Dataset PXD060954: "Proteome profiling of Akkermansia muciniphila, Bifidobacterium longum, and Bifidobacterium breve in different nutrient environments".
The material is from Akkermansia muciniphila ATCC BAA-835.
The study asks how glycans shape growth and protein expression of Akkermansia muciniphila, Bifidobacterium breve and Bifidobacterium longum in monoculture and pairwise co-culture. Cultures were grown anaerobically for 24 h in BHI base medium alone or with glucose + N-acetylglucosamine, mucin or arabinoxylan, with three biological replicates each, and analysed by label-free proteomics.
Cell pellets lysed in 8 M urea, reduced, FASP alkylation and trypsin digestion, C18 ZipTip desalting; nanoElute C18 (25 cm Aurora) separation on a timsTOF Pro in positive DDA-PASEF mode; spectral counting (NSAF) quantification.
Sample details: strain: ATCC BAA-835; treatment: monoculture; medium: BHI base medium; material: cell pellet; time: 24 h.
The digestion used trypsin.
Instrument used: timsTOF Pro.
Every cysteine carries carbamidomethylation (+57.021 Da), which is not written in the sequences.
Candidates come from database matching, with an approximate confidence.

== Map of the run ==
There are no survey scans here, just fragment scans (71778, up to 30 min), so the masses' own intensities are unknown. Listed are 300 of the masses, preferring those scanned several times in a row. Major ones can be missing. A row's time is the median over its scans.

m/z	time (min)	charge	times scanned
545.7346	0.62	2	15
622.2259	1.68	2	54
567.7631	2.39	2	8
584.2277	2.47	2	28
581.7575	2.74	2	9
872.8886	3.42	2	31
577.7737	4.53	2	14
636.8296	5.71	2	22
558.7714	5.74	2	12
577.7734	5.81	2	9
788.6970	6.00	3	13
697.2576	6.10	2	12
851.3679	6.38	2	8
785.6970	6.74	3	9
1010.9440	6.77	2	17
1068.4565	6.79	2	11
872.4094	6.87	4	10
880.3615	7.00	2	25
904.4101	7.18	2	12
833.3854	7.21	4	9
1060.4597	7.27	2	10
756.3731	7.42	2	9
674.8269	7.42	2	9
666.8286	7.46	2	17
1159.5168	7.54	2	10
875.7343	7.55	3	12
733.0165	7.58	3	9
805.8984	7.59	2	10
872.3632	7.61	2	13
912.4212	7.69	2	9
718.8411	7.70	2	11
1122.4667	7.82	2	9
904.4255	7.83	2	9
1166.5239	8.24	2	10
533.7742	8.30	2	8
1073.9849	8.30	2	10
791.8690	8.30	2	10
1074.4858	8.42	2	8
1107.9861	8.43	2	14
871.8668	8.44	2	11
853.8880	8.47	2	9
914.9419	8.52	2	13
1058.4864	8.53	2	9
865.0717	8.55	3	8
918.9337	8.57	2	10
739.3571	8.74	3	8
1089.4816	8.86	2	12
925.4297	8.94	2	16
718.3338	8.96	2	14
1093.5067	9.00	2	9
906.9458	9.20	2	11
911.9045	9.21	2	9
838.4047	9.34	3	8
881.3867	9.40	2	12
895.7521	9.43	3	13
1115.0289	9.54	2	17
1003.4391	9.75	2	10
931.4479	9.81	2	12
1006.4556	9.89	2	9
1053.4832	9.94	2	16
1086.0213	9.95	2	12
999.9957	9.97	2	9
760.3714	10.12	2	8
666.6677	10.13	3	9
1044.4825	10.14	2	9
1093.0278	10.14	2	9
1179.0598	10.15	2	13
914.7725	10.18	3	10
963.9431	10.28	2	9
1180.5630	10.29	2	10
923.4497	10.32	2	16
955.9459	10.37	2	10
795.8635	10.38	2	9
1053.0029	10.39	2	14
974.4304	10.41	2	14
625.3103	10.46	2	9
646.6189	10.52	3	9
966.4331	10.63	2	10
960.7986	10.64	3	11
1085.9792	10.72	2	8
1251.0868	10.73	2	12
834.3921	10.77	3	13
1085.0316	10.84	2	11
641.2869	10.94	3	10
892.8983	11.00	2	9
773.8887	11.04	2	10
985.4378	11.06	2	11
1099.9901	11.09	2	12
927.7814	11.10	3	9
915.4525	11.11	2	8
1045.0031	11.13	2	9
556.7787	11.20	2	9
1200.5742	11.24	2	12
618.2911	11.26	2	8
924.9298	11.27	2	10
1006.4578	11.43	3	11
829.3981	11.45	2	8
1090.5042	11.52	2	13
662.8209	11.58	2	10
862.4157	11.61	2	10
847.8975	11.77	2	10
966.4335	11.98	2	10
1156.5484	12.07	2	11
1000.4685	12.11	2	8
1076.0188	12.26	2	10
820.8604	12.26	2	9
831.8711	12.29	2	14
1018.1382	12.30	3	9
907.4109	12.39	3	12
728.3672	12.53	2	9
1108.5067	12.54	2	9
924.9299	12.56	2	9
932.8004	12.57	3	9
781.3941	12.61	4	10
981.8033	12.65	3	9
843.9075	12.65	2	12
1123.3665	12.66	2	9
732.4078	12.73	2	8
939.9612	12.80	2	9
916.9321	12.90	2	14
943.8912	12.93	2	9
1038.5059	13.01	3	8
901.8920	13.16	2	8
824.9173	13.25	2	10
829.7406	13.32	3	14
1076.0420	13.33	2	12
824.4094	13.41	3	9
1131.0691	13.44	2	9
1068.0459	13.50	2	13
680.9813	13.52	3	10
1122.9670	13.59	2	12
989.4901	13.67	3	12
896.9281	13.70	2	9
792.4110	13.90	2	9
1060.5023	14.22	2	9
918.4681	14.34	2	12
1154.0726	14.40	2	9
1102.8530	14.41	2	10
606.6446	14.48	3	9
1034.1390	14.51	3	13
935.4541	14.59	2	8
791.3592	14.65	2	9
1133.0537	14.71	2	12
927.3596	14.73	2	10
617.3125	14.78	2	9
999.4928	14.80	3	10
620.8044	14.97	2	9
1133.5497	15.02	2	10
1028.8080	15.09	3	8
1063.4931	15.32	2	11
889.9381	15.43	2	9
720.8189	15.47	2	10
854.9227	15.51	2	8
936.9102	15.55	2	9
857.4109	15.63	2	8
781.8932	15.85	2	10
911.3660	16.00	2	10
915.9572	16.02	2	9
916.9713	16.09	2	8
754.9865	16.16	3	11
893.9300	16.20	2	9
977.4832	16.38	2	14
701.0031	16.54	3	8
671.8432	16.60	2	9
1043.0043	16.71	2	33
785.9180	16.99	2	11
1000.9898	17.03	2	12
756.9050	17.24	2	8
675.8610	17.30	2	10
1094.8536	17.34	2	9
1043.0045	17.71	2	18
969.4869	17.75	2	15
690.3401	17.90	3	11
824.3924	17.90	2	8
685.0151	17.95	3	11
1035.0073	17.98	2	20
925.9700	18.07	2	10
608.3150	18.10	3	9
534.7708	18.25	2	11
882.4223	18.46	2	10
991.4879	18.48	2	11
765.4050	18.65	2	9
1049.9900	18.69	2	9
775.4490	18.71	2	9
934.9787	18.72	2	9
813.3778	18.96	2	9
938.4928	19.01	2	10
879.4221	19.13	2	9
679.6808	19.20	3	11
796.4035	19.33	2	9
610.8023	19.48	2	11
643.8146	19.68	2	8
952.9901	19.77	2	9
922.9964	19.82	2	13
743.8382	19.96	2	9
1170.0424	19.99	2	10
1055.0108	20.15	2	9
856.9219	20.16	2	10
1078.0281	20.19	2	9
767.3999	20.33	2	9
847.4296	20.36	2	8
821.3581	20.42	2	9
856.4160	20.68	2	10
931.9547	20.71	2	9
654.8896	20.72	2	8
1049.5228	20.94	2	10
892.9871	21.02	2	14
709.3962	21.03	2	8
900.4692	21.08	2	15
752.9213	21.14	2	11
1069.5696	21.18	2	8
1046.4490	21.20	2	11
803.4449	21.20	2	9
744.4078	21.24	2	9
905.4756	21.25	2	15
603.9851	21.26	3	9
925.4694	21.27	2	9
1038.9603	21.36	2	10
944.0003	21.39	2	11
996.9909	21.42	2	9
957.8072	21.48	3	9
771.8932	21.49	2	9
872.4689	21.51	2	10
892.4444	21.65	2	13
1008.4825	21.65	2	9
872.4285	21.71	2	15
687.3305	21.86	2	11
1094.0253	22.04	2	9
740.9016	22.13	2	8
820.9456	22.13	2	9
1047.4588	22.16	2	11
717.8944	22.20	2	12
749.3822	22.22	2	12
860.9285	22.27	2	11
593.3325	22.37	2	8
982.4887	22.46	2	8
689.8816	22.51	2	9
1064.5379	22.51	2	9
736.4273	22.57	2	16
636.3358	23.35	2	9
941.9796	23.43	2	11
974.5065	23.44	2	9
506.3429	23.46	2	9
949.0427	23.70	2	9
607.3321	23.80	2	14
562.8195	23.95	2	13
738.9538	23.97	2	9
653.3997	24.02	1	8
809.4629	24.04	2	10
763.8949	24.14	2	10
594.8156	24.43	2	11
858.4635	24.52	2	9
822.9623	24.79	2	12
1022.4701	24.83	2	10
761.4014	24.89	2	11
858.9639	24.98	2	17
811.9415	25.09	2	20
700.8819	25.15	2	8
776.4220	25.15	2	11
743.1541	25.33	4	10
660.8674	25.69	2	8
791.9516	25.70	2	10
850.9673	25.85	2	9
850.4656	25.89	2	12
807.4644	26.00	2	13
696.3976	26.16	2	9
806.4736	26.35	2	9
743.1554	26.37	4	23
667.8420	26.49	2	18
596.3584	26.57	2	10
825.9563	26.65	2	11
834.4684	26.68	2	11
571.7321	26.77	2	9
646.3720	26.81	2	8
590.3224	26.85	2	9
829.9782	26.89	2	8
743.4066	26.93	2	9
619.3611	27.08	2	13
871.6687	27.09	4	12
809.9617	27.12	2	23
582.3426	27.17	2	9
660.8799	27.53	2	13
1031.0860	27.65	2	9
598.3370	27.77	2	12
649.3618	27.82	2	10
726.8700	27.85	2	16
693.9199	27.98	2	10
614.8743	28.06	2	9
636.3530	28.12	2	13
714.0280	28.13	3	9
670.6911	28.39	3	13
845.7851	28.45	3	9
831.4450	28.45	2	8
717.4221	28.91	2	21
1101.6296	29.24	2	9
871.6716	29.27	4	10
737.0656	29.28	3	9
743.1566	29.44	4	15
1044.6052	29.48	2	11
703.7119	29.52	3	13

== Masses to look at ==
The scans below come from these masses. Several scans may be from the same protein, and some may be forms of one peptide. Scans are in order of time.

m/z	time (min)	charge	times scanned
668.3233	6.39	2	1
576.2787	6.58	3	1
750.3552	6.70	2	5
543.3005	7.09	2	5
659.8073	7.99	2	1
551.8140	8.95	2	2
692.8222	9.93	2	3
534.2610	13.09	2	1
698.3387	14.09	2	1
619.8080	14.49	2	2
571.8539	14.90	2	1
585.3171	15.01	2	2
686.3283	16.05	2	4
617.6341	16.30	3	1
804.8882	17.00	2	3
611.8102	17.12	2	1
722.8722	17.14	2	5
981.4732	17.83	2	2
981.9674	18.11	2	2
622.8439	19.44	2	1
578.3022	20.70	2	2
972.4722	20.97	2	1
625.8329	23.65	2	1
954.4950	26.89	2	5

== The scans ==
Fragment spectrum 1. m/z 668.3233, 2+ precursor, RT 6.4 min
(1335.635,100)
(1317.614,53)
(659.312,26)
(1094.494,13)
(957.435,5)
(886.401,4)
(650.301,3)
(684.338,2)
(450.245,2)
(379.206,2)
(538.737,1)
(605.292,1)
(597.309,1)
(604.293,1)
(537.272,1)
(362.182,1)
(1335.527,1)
Fragment ions:
597.31,y5
684.34,y6 +S
886.40,y8 +SD
957.44,y9 +A
1094.49,y10 +H
604.29,y11^2 +L
379.21,b3 +QLH
450.25,b4 +A
537.27,b5 +S
362.18,b3-NH3
659.31,parent-H2O^2
1335.64,parent
Best match: QLHASDSHGVER [firm, 99%]

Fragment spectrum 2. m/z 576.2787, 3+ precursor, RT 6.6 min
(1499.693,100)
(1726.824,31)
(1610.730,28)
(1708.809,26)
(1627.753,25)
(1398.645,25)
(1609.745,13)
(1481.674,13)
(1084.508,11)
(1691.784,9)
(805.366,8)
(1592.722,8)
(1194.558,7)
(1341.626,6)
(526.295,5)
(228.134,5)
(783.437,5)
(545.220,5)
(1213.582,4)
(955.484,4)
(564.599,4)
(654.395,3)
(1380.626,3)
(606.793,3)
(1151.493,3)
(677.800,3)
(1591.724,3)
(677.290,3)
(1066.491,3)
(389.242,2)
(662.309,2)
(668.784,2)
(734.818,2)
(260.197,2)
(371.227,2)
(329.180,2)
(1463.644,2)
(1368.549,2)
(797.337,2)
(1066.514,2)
Fragment ions:
260.20,y2 +LK
389.24,y3 +E
526.30,y4 +H
654.40,y5 +K
783.44,y6 +E
955.48,y8 +GD
606.79,y10^2 +QE
1341.63,y11 +E
1398.65,y12 +G
1499.69,y13 +T
1627.75,y14 +Q
228.13,b2 +VQ
329.18,b3 +T
371.23,y3-H2O
1066.51,y9-H2O
1194.56,y10-H2O
662.31,y11-H2O^2
1380.63,y12-H2O
1481.67,y13-H2O
1609.75,y14-H2O
1610.73,y14-NH3
805.37,y14-H2O^2
1726.82,parent
Best match: VQTGEQEGDEKHELK [firm, 99%]

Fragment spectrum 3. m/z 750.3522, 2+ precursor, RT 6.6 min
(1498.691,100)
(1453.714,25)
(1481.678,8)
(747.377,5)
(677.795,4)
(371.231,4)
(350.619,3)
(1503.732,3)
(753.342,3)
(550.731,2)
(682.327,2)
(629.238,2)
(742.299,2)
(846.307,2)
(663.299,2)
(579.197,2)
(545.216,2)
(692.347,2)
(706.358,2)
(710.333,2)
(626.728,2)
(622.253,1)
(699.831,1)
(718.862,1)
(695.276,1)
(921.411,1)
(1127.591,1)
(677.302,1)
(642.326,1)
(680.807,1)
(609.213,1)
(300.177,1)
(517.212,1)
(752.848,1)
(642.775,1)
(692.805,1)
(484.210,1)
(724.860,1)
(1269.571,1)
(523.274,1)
Fragment ions:
699.83,y12^2
545.22,b5
846.31,b8 +GDE
677.30,b12^2
371.23,y3-H2O
Best match: TGEQEGDEKHELK [fair, 65%]

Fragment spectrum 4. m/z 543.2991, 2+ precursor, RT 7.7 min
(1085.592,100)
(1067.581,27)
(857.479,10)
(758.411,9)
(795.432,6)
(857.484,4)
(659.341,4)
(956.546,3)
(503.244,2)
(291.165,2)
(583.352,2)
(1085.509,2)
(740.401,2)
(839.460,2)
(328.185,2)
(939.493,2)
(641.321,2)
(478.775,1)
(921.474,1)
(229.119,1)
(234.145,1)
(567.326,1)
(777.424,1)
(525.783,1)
Fragment ions:
234.15,y2 +SK
291.17,y3 +G
503.24,y5 +PD
659.34,y6 +R
758.41,y7 +V
857.48,y8 +V
956.55,y9 +V
478.78,y9^2
229.12,b2 +EV
328.19,b3 +V
583.35,b5 +VR
795.43,b7 +PD
939.49,b9 +GS
740.40,y7-H2O
839.46,y8-H2O
777.42,b7-H2O
921.47,b9-H2O
1085.59,parent
Best match: EVVVRPDGSK [firm, 99%]

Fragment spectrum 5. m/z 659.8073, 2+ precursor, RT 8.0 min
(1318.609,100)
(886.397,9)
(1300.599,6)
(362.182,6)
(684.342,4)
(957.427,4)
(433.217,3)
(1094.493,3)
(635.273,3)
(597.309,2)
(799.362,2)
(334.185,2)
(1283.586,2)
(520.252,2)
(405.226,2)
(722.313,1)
Compared with scan 1, the neutral mass is about 17.03 Da lighter. The peaks in common include that scan's y5, y6, y8, y9 and y10. Shifted by that mass: scan 1's b3 to 362.18, b4 to 433.22, b5 to 520.25.
Fragment ions:
597.31,y5
684.34,y6 +S
799.36,y7 +D
886.40,y8 +S
957.43,y9 +A
1094.49,y10 +H
362.18,b3 +[Gln->pyro-Glu]-QLH
433.22,b4 +A
520.25,b5 +S
635.27,b6 +D
722.31,b7 +S
334.19,a3
1318.61,parent
Best match: [Gln->pyro-Glu]-QLHASDSHGVER [firm, 99%]

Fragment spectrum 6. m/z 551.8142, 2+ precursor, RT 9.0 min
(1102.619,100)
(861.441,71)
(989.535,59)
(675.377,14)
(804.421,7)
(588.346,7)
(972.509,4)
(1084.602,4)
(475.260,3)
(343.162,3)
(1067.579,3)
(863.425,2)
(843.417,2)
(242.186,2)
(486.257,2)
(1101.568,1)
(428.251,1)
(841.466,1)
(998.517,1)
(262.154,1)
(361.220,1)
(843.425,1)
Fragment ions:
361.22,y3 +VSR
475.26,y4 +N
588.35,y5 +L
675.38,y6 +S
804.42,y7 +E
861.44,y8 +G
989.54,y9 +K
242.19,b2 +IK
428.25,b4 +GE
843.43,y8-H2O
972.51,y9-NH3
1102.62,parent
Best match: IKGESLNVSR [firm, 99%]

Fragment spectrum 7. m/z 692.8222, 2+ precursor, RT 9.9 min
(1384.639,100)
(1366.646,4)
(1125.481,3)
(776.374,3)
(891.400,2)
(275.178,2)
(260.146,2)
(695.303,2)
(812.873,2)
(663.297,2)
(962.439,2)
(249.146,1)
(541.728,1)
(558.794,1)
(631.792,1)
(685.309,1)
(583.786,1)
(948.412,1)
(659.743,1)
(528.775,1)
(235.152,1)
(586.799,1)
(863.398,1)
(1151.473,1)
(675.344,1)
Fragment ions:
663.30,y6
776.37,y7 +L
891.40,y8 +D
962.44,y9 +A
260.15,b2 +KM
1384.64,parent
Best match: KMYADLDNEASK [good, 90%]

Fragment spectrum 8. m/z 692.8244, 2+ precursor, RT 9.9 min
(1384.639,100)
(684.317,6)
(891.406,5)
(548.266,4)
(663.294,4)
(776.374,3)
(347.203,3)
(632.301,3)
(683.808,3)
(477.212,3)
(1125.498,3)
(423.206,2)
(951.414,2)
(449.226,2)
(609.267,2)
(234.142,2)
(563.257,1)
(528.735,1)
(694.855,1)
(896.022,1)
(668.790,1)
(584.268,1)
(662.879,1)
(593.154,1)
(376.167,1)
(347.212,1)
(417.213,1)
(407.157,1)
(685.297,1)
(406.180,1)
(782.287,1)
Same precursor as scan 7 and at about the same time. Shared peaks include scan 7's y6, y7 and y8.
Fragment ions:
234.14,y2 +SK
548.27,y5 +NEA
663.29,y6 +D
776.37,y7 +L
891.41,y8 +D
1125.50,y10 +YA
563.26,y10^2
423.21,b3 +KMY
609.27,b5 +AD
951.41,b8 +LDN
406.18,b3-NH3
477.21,b4-NH3
683.81,parent-H2O^2
684.32,parent-NH3^2
1384.64,parent
Best match: KMYADLDNEASK [firm, 99%]

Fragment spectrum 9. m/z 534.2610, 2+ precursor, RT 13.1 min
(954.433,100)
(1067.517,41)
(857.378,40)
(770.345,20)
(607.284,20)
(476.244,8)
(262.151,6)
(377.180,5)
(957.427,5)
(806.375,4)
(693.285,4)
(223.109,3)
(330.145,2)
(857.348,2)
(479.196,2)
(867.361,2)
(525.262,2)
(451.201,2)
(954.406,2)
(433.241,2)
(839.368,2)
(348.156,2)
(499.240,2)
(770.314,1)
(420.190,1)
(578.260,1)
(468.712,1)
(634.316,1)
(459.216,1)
Fragment ions:
262.15,y2 +SR
377.18,y3 +D
476.24,y4 +V
607.28,y5 +M
770.35,y6 +Y
857.38,y7 +S
954.43,y8 +P
806.38,b7
459.22,y4-NH3
839.37,y7-H2O
420.19,y7-H2O^2
468.71,y8-H2O^2
525.26,parent-H2O^2
1067.52,parent
330.15,internal-PSY-H2O
348.16,internal-PSY
479.20,internal-PSYM
578.26,internal-PSYMV
693.29,internal-PSYMVD
Best match: IPSYMVDSR [firm, 99%]

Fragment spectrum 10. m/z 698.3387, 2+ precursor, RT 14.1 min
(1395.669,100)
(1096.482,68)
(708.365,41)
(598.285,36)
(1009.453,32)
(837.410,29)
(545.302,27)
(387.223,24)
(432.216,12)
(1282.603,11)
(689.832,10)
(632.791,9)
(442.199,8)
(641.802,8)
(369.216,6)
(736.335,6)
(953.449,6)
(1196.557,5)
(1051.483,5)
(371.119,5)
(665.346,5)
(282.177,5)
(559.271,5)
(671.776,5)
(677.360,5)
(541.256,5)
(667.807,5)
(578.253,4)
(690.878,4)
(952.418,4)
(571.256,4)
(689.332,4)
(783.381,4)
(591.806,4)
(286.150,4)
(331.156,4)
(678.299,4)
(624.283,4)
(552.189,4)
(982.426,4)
Fragment ions:
432.22,y3 +EQR
545.30,y4 +L
708.37,y5 +Y
837.41,y6 +E
952.42,y7 +D
1009.45,y8 +G
1096.48,y9 +S
598.29,y10^2 +V
1282.60,y11 +S
641.80,y11^2
387.22,b4
559.27,b6 +GD
286.15,y2-NH3
632.79,y11-H2O^2
282.18,b3-H2O
369.22,b4-H2O
541.26,b6-H2O
689.33,parent-H2O^2
689.83,parent-NH3^2
1395.67,parent
Best match: LSVSGDEYLEQR [firm, 99%]

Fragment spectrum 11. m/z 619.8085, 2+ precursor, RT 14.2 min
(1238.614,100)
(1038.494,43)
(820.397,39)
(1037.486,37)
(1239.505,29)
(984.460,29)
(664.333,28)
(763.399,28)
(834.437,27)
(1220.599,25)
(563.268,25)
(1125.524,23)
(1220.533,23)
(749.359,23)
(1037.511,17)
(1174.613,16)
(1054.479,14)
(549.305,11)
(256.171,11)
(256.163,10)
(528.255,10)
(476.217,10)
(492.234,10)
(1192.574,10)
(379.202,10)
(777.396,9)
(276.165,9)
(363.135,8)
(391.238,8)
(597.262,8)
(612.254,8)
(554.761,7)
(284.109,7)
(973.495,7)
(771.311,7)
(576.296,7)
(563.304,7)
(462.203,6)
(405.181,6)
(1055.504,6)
Fragment ions:
379.20,y3 +TMK
549.31,y5 +GL
664.33,y6 +D
763.40,y7 +V
834.44,y8 +A
1038.49,y10 +GM[Oxidation]
1125.52,y11 +S
563.27,y11^2
405.18,b4
476.22,b5 +A
1238.61,parent
363.14,internal-SGM[Oxidation]A
Best match: ISGM[Oxidation]AVDGLTMK [firm, 99%]

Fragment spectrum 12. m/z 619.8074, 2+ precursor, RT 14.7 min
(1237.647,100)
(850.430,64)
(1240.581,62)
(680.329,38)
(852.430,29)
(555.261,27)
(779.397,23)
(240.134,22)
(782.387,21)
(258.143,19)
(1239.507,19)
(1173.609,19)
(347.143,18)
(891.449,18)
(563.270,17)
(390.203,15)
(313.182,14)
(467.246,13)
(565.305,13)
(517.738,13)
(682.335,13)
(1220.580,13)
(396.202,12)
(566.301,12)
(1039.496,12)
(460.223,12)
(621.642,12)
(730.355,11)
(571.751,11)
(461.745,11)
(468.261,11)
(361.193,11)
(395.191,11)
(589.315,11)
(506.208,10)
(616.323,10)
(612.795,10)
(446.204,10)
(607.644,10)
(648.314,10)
Fragment ions:
395.19,y3 +TM[Oxidation]K
565.31,y5 +GL
680.33,y6 +D
779.40,y7 +V
390.20,y7^2
850.43,y8 +A
563.27,y11^2 +SGM
258.14,b3 +ISG
460.22,b5 +MA
240.13,b3-H2O
Best match: ISGMAVDGLTM[Oxidation]K [firm, 99%]

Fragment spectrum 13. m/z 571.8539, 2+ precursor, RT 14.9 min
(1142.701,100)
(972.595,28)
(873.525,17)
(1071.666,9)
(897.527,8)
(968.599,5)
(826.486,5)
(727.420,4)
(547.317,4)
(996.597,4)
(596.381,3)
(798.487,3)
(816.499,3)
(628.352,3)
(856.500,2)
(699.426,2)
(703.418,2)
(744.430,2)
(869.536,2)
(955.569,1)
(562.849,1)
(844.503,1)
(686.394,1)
Fragment ions:
547.32,y5
703.42,y6 +R
816.50,y7 +L
873.53,y8 +G
972.60,y9 +V
1071.67,y10 +V
596.38,b6
897.53,b9 +PGF
996.60,b10 +V
686.39,y6-NH3
856.50,y8-NH3
955.57,y9-NH3
869.54,a9
968.60,a10
562.85,parent-H2O^2
1142.70,parent
Best match: AVVGLRPGFVK [firm, 99%]

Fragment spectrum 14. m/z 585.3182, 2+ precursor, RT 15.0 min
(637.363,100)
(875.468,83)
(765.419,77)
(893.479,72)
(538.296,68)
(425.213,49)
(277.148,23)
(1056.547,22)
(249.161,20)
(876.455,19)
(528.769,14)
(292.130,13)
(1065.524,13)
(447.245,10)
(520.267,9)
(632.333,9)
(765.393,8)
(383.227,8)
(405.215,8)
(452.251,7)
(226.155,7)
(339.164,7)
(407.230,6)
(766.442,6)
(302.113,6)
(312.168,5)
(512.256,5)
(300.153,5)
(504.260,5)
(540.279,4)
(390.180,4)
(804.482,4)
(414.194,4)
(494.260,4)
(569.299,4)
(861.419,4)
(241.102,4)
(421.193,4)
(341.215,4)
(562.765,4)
Fragment ions:
425.21,y3 +SYR
538.30,y4 +L
637.36,y5 +V
765.42,y6 +Q
893.48,y7 +Q
447.25,y7^2
1056.55,y8 +Y
528.77,y8^2
405.22,b3 +LYQ
632.33,b5 +QV
875.47,y7-H2O
876.46,y7-NH3
520.27,y8-NH3^2
249.16,a2
292.13,internal-YQ
341.22,internal-QVL
Best match: LYQQVLSYR [firm, 99%]

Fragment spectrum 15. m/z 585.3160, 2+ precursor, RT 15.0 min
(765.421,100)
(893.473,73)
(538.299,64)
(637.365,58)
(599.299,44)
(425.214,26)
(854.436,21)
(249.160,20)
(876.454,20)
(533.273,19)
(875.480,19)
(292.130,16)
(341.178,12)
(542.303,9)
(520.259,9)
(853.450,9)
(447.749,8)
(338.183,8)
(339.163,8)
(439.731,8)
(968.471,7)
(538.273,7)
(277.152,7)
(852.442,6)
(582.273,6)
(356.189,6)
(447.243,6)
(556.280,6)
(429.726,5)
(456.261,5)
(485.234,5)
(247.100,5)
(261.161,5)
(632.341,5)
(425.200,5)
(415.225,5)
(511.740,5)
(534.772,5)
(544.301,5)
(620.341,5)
The same precursor as scan 14 and at about the same time. The peaks in common include that scan's b5, y3, y4, y5, y6, y7 and y7^2.
Fragment ions:
338.18,y2 +YR
425.21,y3 +S
538.30,y4 +L
637.37,y5 +V
765.42,y6 +Q
893.47,y7 +Q
447.24,y7^2
277.15,b2 +LY
533.27,b4 +QQ
632.34,b5 +V
620.34,y5-NH3
875.48,y7-H2O
876.45,y7-NH3
520.26,y8-NH3^2
249.16,a2
292.13,internal-YQ
Best match: LYQQVLSYR [firm, 99%]

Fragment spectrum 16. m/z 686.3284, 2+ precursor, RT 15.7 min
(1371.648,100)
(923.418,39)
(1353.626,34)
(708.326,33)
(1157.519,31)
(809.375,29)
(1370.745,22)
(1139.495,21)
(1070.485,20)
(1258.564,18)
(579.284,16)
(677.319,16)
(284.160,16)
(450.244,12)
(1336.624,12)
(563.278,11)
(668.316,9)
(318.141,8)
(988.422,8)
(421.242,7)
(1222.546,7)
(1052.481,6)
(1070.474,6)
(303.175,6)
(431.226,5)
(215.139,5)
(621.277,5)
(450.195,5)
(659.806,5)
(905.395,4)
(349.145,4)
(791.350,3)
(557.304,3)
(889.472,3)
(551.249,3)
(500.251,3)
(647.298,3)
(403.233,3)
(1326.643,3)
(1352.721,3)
Fragment ions:
303.18,y3 +AGR
450.24,y4 +F
579.28,y5 +E
708.33,y6 +E
809.38,y7 +T
923.42,y8 +N
1070.49,y9 +F
1157.52,y10 +S
1258.56,y11 +T
215.14,b2 +LT
563.28,b5 +SFN
1052.48,y9-H2O
1139.50,y10-H2O
621.28,y11-NH3^2
284.16,b3-H2O
431.23,b4-H2O
647.30,b6-NH3
677.32,parent-H2O^2
1371.65,parent
450.20,internal-TSFN
Best match: LTSFNTEEFAGR [firm, 99%]

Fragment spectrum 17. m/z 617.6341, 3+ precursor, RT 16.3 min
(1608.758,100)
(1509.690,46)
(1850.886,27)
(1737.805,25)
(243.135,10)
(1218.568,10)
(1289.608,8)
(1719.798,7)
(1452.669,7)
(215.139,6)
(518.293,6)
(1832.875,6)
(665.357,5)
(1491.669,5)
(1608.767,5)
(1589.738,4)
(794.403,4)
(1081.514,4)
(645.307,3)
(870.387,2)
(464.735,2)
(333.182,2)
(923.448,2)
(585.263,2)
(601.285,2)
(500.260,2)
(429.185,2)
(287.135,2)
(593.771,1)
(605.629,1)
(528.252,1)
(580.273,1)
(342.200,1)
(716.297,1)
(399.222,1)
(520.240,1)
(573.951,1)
Fragment ions:
518.29,y4
665.36,y5 +F
333.18,y5^2
794.40,y6 +E
923.45,y7 +E
1081.51,y9 +GT
1218.57,y10 +H
1289.61,y11 +A
645.31,y11^2
1452.67,y12 +Y
1509.69,y13 +G
1608.77,y14 +V
1737.81,y15 +E
243.14,b2 +LE
342.20,b3 +V
399.22,b4 +G
464.74,b9^2
593.77,b11^2 +EE
287.14,y2-NH3
601.29,y10-NH3^2
1491.67,y13-H2O
1719.80,y15-H2O
520.24,b10-H2O^2
215.14,a2
1850.89,parent
429.19,internal-GYAH
Best match: LEVGYAHGTEEFTLER [firm, 99%]

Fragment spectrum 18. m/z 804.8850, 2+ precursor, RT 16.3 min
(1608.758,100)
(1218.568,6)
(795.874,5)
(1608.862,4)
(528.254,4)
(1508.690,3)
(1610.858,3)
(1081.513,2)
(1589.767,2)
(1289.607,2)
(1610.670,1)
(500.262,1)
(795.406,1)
Compared with scan 17, this peptide measures about 242.13 Da lighter. Shared peaks include that scan's y9, y10 and y11.
Fragment ions:
1081.51,y9
1218.57,y10 +H
1289.61,y11 +A
528.25,b5
500.26,a5
795.87,parent-H2O^2
1608.76,parent
Best match: VGYAHGTEEFTLER [tentative, 60%]

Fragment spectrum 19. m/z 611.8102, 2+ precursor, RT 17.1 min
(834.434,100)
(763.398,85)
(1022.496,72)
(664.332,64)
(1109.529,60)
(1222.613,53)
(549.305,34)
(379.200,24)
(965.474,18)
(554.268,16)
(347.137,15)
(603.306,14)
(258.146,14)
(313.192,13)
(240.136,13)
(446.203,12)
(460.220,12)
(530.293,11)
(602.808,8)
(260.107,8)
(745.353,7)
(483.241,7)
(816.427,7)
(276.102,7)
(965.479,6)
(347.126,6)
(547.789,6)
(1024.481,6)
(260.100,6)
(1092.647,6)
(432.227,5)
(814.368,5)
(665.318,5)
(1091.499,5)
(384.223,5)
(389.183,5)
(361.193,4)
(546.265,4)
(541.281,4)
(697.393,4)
Against scan 12, this peptide measures about 15.99 Da lighter. Recurring here: scan 12's b3 and b5. Moved by the same mass: scan 12's y3 to 379.20, y5 to 549.31, y6 to 664.33, y7 to 763.40, y8 to 834.43.
Fragment ions:
379.20,y3 +TMK
549.31,y5 +GL
664.33,y6 +D
763.40,y7 +V
834.43,y8 +A
965.48,y9 +M
483.24,y9^2
1022.50,y10 +G
1109.53,y11 +S
258.15,b3 +ISG
389.18,b4 +M
460.22,b5 +A
816.43,y8-H2O
546.27,y11-H2O^2
240.14,b3-H2O
541.28,b6-H2O
432.23,a5
602.81,parent-H2O^2
1222.61,parent
260.11,internal-GMA
276.10,internal-SGM
347.14,internal-SGMA
Best match: ISGMAVDGLTMK [firm, 99%]

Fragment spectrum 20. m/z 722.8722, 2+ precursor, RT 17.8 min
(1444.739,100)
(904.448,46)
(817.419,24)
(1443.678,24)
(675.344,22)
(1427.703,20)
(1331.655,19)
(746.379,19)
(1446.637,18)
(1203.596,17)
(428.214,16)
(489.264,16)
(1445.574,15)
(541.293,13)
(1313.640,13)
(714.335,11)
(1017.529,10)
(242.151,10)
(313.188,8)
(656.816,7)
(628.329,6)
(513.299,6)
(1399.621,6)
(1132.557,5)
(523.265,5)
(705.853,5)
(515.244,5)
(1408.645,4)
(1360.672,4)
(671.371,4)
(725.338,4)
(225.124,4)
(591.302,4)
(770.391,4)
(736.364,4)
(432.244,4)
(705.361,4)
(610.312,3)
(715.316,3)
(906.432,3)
Fragment ions:
432.24,y4
489.26,y5 +G
675.34,y6 +W
746.38,y7 +A
817.42,y8 +A
904.45,y9 +S
1017.53,y10 +L
1132.56,y11 +D
1203.60,y12 +A
1331.66,y13 +Q
242.15,b2 +LQ
313.19,b3 +A
428.21,b4 +D
541.29,b5 +L
628.33,b6 +S
770.39,b8 +AA
1313.64,y13-H2O
225.12,b2-NH3
610.31,b6-H2O
513.30,a5
1444.74,parent
Best match: LQADLSAAWGGEVK [firm, 99%]

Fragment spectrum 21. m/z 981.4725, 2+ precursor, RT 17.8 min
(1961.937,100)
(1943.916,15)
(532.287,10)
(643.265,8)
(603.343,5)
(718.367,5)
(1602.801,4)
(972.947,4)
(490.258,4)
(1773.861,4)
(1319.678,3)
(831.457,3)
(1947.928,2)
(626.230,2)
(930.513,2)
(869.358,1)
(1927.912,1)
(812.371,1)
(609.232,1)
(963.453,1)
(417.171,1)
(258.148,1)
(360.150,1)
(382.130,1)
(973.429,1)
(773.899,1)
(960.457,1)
Fragment ions:
490.26,y4
603.34,y5 +L
718.37,y6 +D
831.46,y7 +L
930.51,y8 +V
1319.68,y11 +PEY
1602.80,y14 +GPE
1773.86,y16 +GN
360.15,b4
417.17,b5 +G
643.27,b7 +PE
869.36,b9 +PE
972.95,parent-NH3^2
1961.94,parent
Best match: TSGNGPEPEYVLDLSQQK [firm, 99%]

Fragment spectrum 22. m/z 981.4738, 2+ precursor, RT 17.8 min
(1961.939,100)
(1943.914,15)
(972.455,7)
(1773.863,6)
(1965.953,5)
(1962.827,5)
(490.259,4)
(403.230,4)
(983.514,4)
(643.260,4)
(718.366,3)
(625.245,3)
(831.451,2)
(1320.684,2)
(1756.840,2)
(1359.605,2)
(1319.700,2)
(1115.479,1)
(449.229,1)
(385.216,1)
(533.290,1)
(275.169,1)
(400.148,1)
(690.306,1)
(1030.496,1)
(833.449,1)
Same precursor as scan 21 and at about the same time. Shared peaks include that scan's b7, y4, y6, y7, y11 and y16.
Fragment ions:
275.17,y2 +QK
403.23,y3 +Q
490.26,y4 +S
718.37,y6 +DL
831.45,y7 +L
1319.70,y11
1773.86,y16
643.26,b7
1359.61,b13
385.22,y3-H2O
1756.84,y16-NH3
400.15,b5-NH3
625.25,b7-H2O
972.46,parent-H2O^2
1961.94,parent
Best match: TSGNGPEPEYVLDLSQQK [good, 90%]

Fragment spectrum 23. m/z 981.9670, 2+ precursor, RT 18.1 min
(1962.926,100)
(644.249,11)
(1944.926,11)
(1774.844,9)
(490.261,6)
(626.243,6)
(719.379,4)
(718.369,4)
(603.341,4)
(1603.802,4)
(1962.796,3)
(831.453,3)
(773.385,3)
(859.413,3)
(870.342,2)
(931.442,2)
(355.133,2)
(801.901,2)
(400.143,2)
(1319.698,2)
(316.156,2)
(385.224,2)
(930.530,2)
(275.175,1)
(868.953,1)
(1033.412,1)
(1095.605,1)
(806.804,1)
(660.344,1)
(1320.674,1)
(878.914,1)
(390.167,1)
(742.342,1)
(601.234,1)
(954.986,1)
Relative to scan 22, the neutral mass is about 0.99 Da heavier. The peaks in common include scan 22's y2, y4, y6, y7 and y11. Moved by the same mass: that scan's b7 to 644.25, y16 to 1774.84.
Fragment ions:
275.18,y2 +QK
490.26,y4 +SQ
603.34,y5 +L
718.37,y6 +D
831.45,y7 +L
930.53,y8 +V
1319.70,y11 +PEY
660.34,y11^2
773.39,y13^2 +PE
801.90,y14^2 +G
859.41,y15^2 +N[Deamidated]
1774.84,y16 +G
931.44,y17^2 +S
644.25,b7
870.34,b9 +PE
1033.41,b10 +Y
878.91,y16-H2O^2
400.14,b5-H2O
626.24,b7-H2O
1962.93,parent
390.17,internal-PEY
Best match: TSGN[Deamidated]GPEPEYVLDLSQQK [firm, 98%]

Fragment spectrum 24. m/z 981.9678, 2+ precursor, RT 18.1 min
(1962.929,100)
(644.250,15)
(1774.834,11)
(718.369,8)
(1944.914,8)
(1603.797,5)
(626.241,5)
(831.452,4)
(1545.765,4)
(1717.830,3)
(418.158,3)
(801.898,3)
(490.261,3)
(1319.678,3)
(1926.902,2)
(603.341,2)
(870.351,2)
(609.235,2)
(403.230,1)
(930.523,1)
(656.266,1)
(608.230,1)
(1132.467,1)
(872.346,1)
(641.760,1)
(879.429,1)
Same precursor as scan 23 and at about the same time. Shared peaks include scan 23's y4, y5, y6, y7, y8, y11, y14^2 and y16.
Fragment ions:
403.23,y3 +QQK
490.26,y4 +S
603.34,y5 +L
718.37,y6 +D
831.45,y7 +L
930.52,y8 +V
1319.68,y11 +PEY
1545.77,y13 +PE
801.90,y14^2 +G
1717.83,y15 +N[Deamidated]
1774.83,y16 +G
418.16,b5
644.25,b7 +PE
870.35,b9 +PE
1132.47,b11 +YV
879.43,y16-NH3^2
626.24,b7-H2O
1962.93,parent
Best match: TSGN[Deamidated]GPEPEYVLDLSQQK [firm, 98%]

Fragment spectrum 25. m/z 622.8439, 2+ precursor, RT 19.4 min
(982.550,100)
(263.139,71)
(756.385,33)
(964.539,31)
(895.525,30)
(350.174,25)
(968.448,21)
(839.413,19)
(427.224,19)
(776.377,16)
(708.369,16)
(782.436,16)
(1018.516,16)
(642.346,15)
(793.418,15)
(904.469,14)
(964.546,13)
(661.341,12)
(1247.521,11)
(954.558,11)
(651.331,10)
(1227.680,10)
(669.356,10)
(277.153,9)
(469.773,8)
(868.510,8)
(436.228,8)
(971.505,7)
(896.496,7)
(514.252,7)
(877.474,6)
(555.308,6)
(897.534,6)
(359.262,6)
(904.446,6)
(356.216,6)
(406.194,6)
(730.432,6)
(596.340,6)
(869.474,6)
Fragment ions:
263.14,y2 +PF
350.17,y3 +S
776.38,y7
904.47,y8 +K
1018.52,y9 +N
782.44,b7
895.53,b8 +L
982.55,b9 +S
964.55,b9-H2O
954.56,a9
514.25,internal-PTDLS
Best match: LLNKPTDLSPF [firm, 99%]

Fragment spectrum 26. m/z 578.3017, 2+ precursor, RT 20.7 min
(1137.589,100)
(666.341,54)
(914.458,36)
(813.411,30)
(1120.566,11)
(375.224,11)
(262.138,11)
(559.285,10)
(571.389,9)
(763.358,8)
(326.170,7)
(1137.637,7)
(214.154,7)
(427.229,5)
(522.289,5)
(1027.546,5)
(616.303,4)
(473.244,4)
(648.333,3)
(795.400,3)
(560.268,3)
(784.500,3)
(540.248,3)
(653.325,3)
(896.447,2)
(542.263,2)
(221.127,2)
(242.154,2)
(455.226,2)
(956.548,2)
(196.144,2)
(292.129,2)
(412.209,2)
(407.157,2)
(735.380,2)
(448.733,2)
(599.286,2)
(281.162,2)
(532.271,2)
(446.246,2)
Fragment ions:
262.14,y2 +DK
375.22,y3 +L
522.29,y4 +F
666.34,y6 +SG
813.41,y7 +F
914.46,y8 +T
1027.55,y9 +L
242.15,b2 +QL
648.33,y6-H2O
795.40,y7-H2O
896.45,y8-H2O
448.73,y8-H2O^2
326.17,b3-NH3
473.24,b4-NH3
559.29,b5-H2O
560.27,b5-NH3
616.30,b6-H2O
214.15,a2
292.13,internal-FSG
Best match: QLTFSGFLDK [firm, 99%]

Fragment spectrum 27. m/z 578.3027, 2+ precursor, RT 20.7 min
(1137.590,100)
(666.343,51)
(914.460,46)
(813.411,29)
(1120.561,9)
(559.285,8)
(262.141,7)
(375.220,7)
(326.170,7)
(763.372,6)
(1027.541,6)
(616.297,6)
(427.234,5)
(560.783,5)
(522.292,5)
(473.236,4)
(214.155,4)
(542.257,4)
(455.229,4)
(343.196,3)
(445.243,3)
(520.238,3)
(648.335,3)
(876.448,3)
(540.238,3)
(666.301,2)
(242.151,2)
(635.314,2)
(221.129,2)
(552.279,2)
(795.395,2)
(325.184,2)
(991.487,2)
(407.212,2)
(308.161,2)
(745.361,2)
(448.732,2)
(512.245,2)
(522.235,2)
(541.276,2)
Same precursor as scan 26 and at about the same time. Recurring here: scan 26's b2, y2, y3, y4, y6, y7, y8 and y9.
Fragment ions:
262.14,y2 +DK
375.22,y3 +L
522.29,y4 +F
666.34,y6 +SG
813.41,y7 +F
407.21,y7^2
914.46,y8 +T
1027.54,y9 +L
242.15,b2 +QL
343.20,b3 +T
648.34,y6-H2O
795.40,y7-H2O
448.73,y8-H2O^2
325.18,b3-H2O
326.17,b3-NH3
473.24,b4-NH3
559.29,b5-H2O
616.30,b6-H2O
763.37,b7-H2O
876.45,b8-H2O
991.49,b9-H2O
214.16,a2
Best match: QLTFSGFLDK [firm, 99%]

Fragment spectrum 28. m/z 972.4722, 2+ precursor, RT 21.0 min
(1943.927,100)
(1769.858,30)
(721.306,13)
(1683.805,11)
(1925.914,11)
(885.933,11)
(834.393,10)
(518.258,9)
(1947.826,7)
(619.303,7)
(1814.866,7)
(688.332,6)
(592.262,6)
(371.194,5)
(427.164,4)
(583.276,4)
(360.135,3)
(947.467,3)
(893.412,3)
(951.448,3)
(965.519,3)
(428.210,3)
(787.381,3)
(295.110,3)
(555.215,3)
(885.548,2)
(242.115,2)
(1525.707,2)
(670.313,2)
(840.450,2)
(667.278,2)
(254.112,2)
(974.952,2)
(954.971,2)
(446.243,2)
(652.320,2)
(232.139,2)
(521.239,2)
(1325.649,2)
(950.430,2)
Fragment ions:
232.14,y2 +GR
592.26,y6
721.31,y7 +E
834.39,y8 +L
947.47,y9 +L
1325.65,y13
787.38,y15^2 +FT
371.19,b4
518.26,b5 +F
619.30,b6 +T
1769.86,b18
254.11,b3-H2O
688.33,b7-H2O
1943.93,parent
Best match: SSPVFTSGSFLLESDGTGR [firm, 99%]

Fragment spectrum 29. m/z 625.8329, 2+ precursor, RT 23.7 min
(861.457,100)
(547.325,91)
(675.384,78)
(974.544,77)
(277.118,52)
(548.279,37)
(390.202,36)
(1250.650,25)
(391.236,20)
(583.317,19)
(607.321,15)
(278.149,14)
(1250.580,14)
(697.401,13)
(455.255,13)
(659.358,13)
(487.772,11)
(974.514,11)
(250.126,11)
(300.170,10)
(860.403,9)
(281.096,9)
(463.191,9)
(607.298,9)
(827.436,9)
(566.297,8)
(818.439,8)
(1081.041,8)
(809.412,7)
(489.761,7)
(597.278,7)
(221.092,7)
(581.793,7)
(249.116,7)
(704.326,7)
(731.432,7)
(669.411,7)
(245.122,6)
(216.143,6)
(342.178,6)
Fragment ions:
278.15,y2 +MK
391.24,y3 +L
547.33,y5 +GV
675.38,y6 +Q
861.46,y7 +W
974.54,y8 +L
487.77,y8^2
277.12,b2 +FE
390.20,b3 +L
704.33,b5 +WQ
1250.65,parent
300.17,internal-LW
Best match: FELWQGVLMK [firm, 99%]

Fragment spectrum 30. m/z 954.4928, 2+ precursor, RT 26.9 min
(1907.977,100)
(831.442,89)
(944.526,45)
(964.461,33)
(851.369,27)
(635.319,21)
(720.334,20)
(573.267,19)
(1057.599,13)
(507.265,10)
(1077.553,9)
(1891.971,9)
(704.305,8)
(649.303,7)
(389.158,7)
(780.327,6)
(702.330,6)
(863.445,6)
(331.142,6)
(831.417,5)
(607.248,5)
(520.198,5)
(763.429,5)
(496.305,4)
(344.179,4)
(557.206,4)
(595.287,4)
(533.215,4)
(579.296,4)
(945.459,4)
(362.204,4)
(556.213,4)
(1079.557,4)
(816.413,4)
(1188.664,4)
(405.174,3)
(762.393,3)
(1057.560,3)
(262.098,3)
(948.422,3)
Fragment ions:
944.53,y7
1057.60,y8 +L
851.37,b8
964.46,b9 +L
1907.98,parent
Best match: LSVSGDEYLEQRKDIR [tentative, 60%]

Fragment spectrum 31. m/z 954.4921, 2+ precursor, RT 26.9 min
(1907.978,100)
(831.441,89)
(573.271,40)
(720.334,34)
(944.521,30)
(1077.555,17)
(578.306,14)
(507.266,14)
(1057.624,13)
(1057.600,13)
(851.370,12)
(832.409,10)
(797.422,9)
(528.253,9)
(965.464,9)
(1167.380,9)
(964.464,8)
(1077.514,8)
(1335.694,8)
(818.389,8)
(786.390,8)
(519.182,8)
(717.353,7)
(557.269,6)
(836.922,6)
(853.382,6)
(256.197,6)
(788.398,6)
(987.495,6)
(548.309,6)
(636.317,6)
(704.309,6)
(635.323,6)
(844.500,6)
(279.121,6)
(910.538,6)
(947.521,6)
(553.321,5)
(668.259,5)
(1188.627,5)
Fragment ions:
944.52,y7
1057.60,y8 +L
851.37,b8
964.46,b9 +L
1907.98,parent
965.46,b9 iso1
Best match: LSVSGDEYLEQRKDIR [tentative, 60%]

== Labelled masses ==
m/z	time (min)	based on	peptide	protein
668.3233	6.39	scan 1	QLHASDSHGVER	AsmA-like C-terminal domain-containing protein (B2UM15)
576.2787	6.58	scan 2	VQTGEQEGDEKHELK	AsmA-like C-terminal domain-containing protein (B2UM15)
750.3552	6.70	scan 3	TGEQEGDEKHELK (uncertain)	AsmA-like C-terminal domain-containing protein (B2UM15), if the peptide is right
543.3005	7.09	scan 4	EVVVRPDGSK	AsmA-like C-terminal domain-containing protein (B2UM15)
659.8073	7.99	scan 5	[Gln->pyro-Glu]-QLHASDSHGVER	AsmA-like C-terminal domain-containing protein (B2UM15)
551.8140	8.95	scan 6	IKGESLNVSR	AsmA-like C-terminal domain-containing protein (B2UM15)
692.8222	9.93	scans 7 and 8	KMYADLDNEASK	TolC family protein (B2UMY7)
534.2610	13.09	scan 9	IPSYMVDSR	AsmA-like C-terminal domain-containing protein (B2UM15)
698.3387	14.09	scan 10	LSVSGDEYLEQR	TolC family protein (B2UMY7)
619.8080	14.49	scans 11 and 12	ISGM[Oxidation]AVDGLTMK	AsmA-like C-terminal domain-containing protein (B2UM15)
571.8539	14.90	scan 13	AVVGLRPGFVK	AsmA-like C-terminal domain-containing protein (B2UM15)
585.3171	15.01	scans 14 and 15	LYQQVLSYR	TolC family protein (B2UMY7)
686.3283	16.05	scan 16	LTSFNTEEFAGR	AsmA-like C-terminal domain-containing protein (B2UM15)
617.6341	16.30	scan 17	LEVGYAHGTEEFTLER	AsmA-like C-terminal domain-containing protein (B2UM15)
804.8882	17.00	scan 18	VGYAHGTEEFTLER (uncertain)	AsmA-like C-terminal domain-containing protein (B2UM15), if the peptide is right
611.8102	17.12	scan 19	ISGMAVDGLTMK	AsmA-like C-terminal domain-containing protein (B2UM15)
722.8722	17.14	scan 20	LQADLSAAWGGEVK	AsmA-like C-terminal domain-containing protein (B2UM15)
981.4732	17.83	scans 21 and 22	TSGNGPEPEYVLDLSQQK	AsmA-like C-terminal domain-containing protein (B2UM15)
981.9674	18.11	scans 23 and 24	TSGN[Deamidated]GPEPEYVLDLSQQK	AsmA-like C-terminal domain-containing protein (B2UM15)
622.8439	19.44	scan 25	LLNKPTDLSPF	AsmA-like C-terminal domain-containing protein (B2UM15)
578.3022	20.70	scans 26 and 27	QLTFSGFLDK	AsmA-like C-terminal domain-containing protein (B2UM15)
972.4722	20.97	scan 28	SSPVFTSGSFLLESDGTGR	AsmA-like C-terminal domain-containing protein (B2UM15)
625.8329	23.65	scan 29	FELWQGVLMK	TolC family protein (B2UMY7)
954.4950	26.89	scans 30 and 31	LSVSGDEYLEQRKDIR (uncertain)	TolC family protein (B2UMY7), if the peptide is right

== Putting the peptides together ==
- Scans 1, 2, 4, 5, 6, 9, 11, 12, 13, 16, 17, 19, 20, 21, 22, 23, 24, 25, 26, 27 and 28: 14 peptides of AsmA-like C-terminal domain-containing protein (Amuc_1639, B2UM15). These scans cover residues 3-14, 17-26, 77-114, 150-170, 192-207, 222-239, 264-273, 276-286, 326-340, 392-410 and 446-454 of its 527 residues. Scans 3 and 18 may belong here too.
- Scans 7, 8, 10, 14, 15 and 29: 4 peptides of TolC family protein (Amuc_0354, B2UMY7). These scans cover residues 175-183, 368-377, 386-397 and 402-413 of its 429 residues. Scans 30 and 31 may belong here too.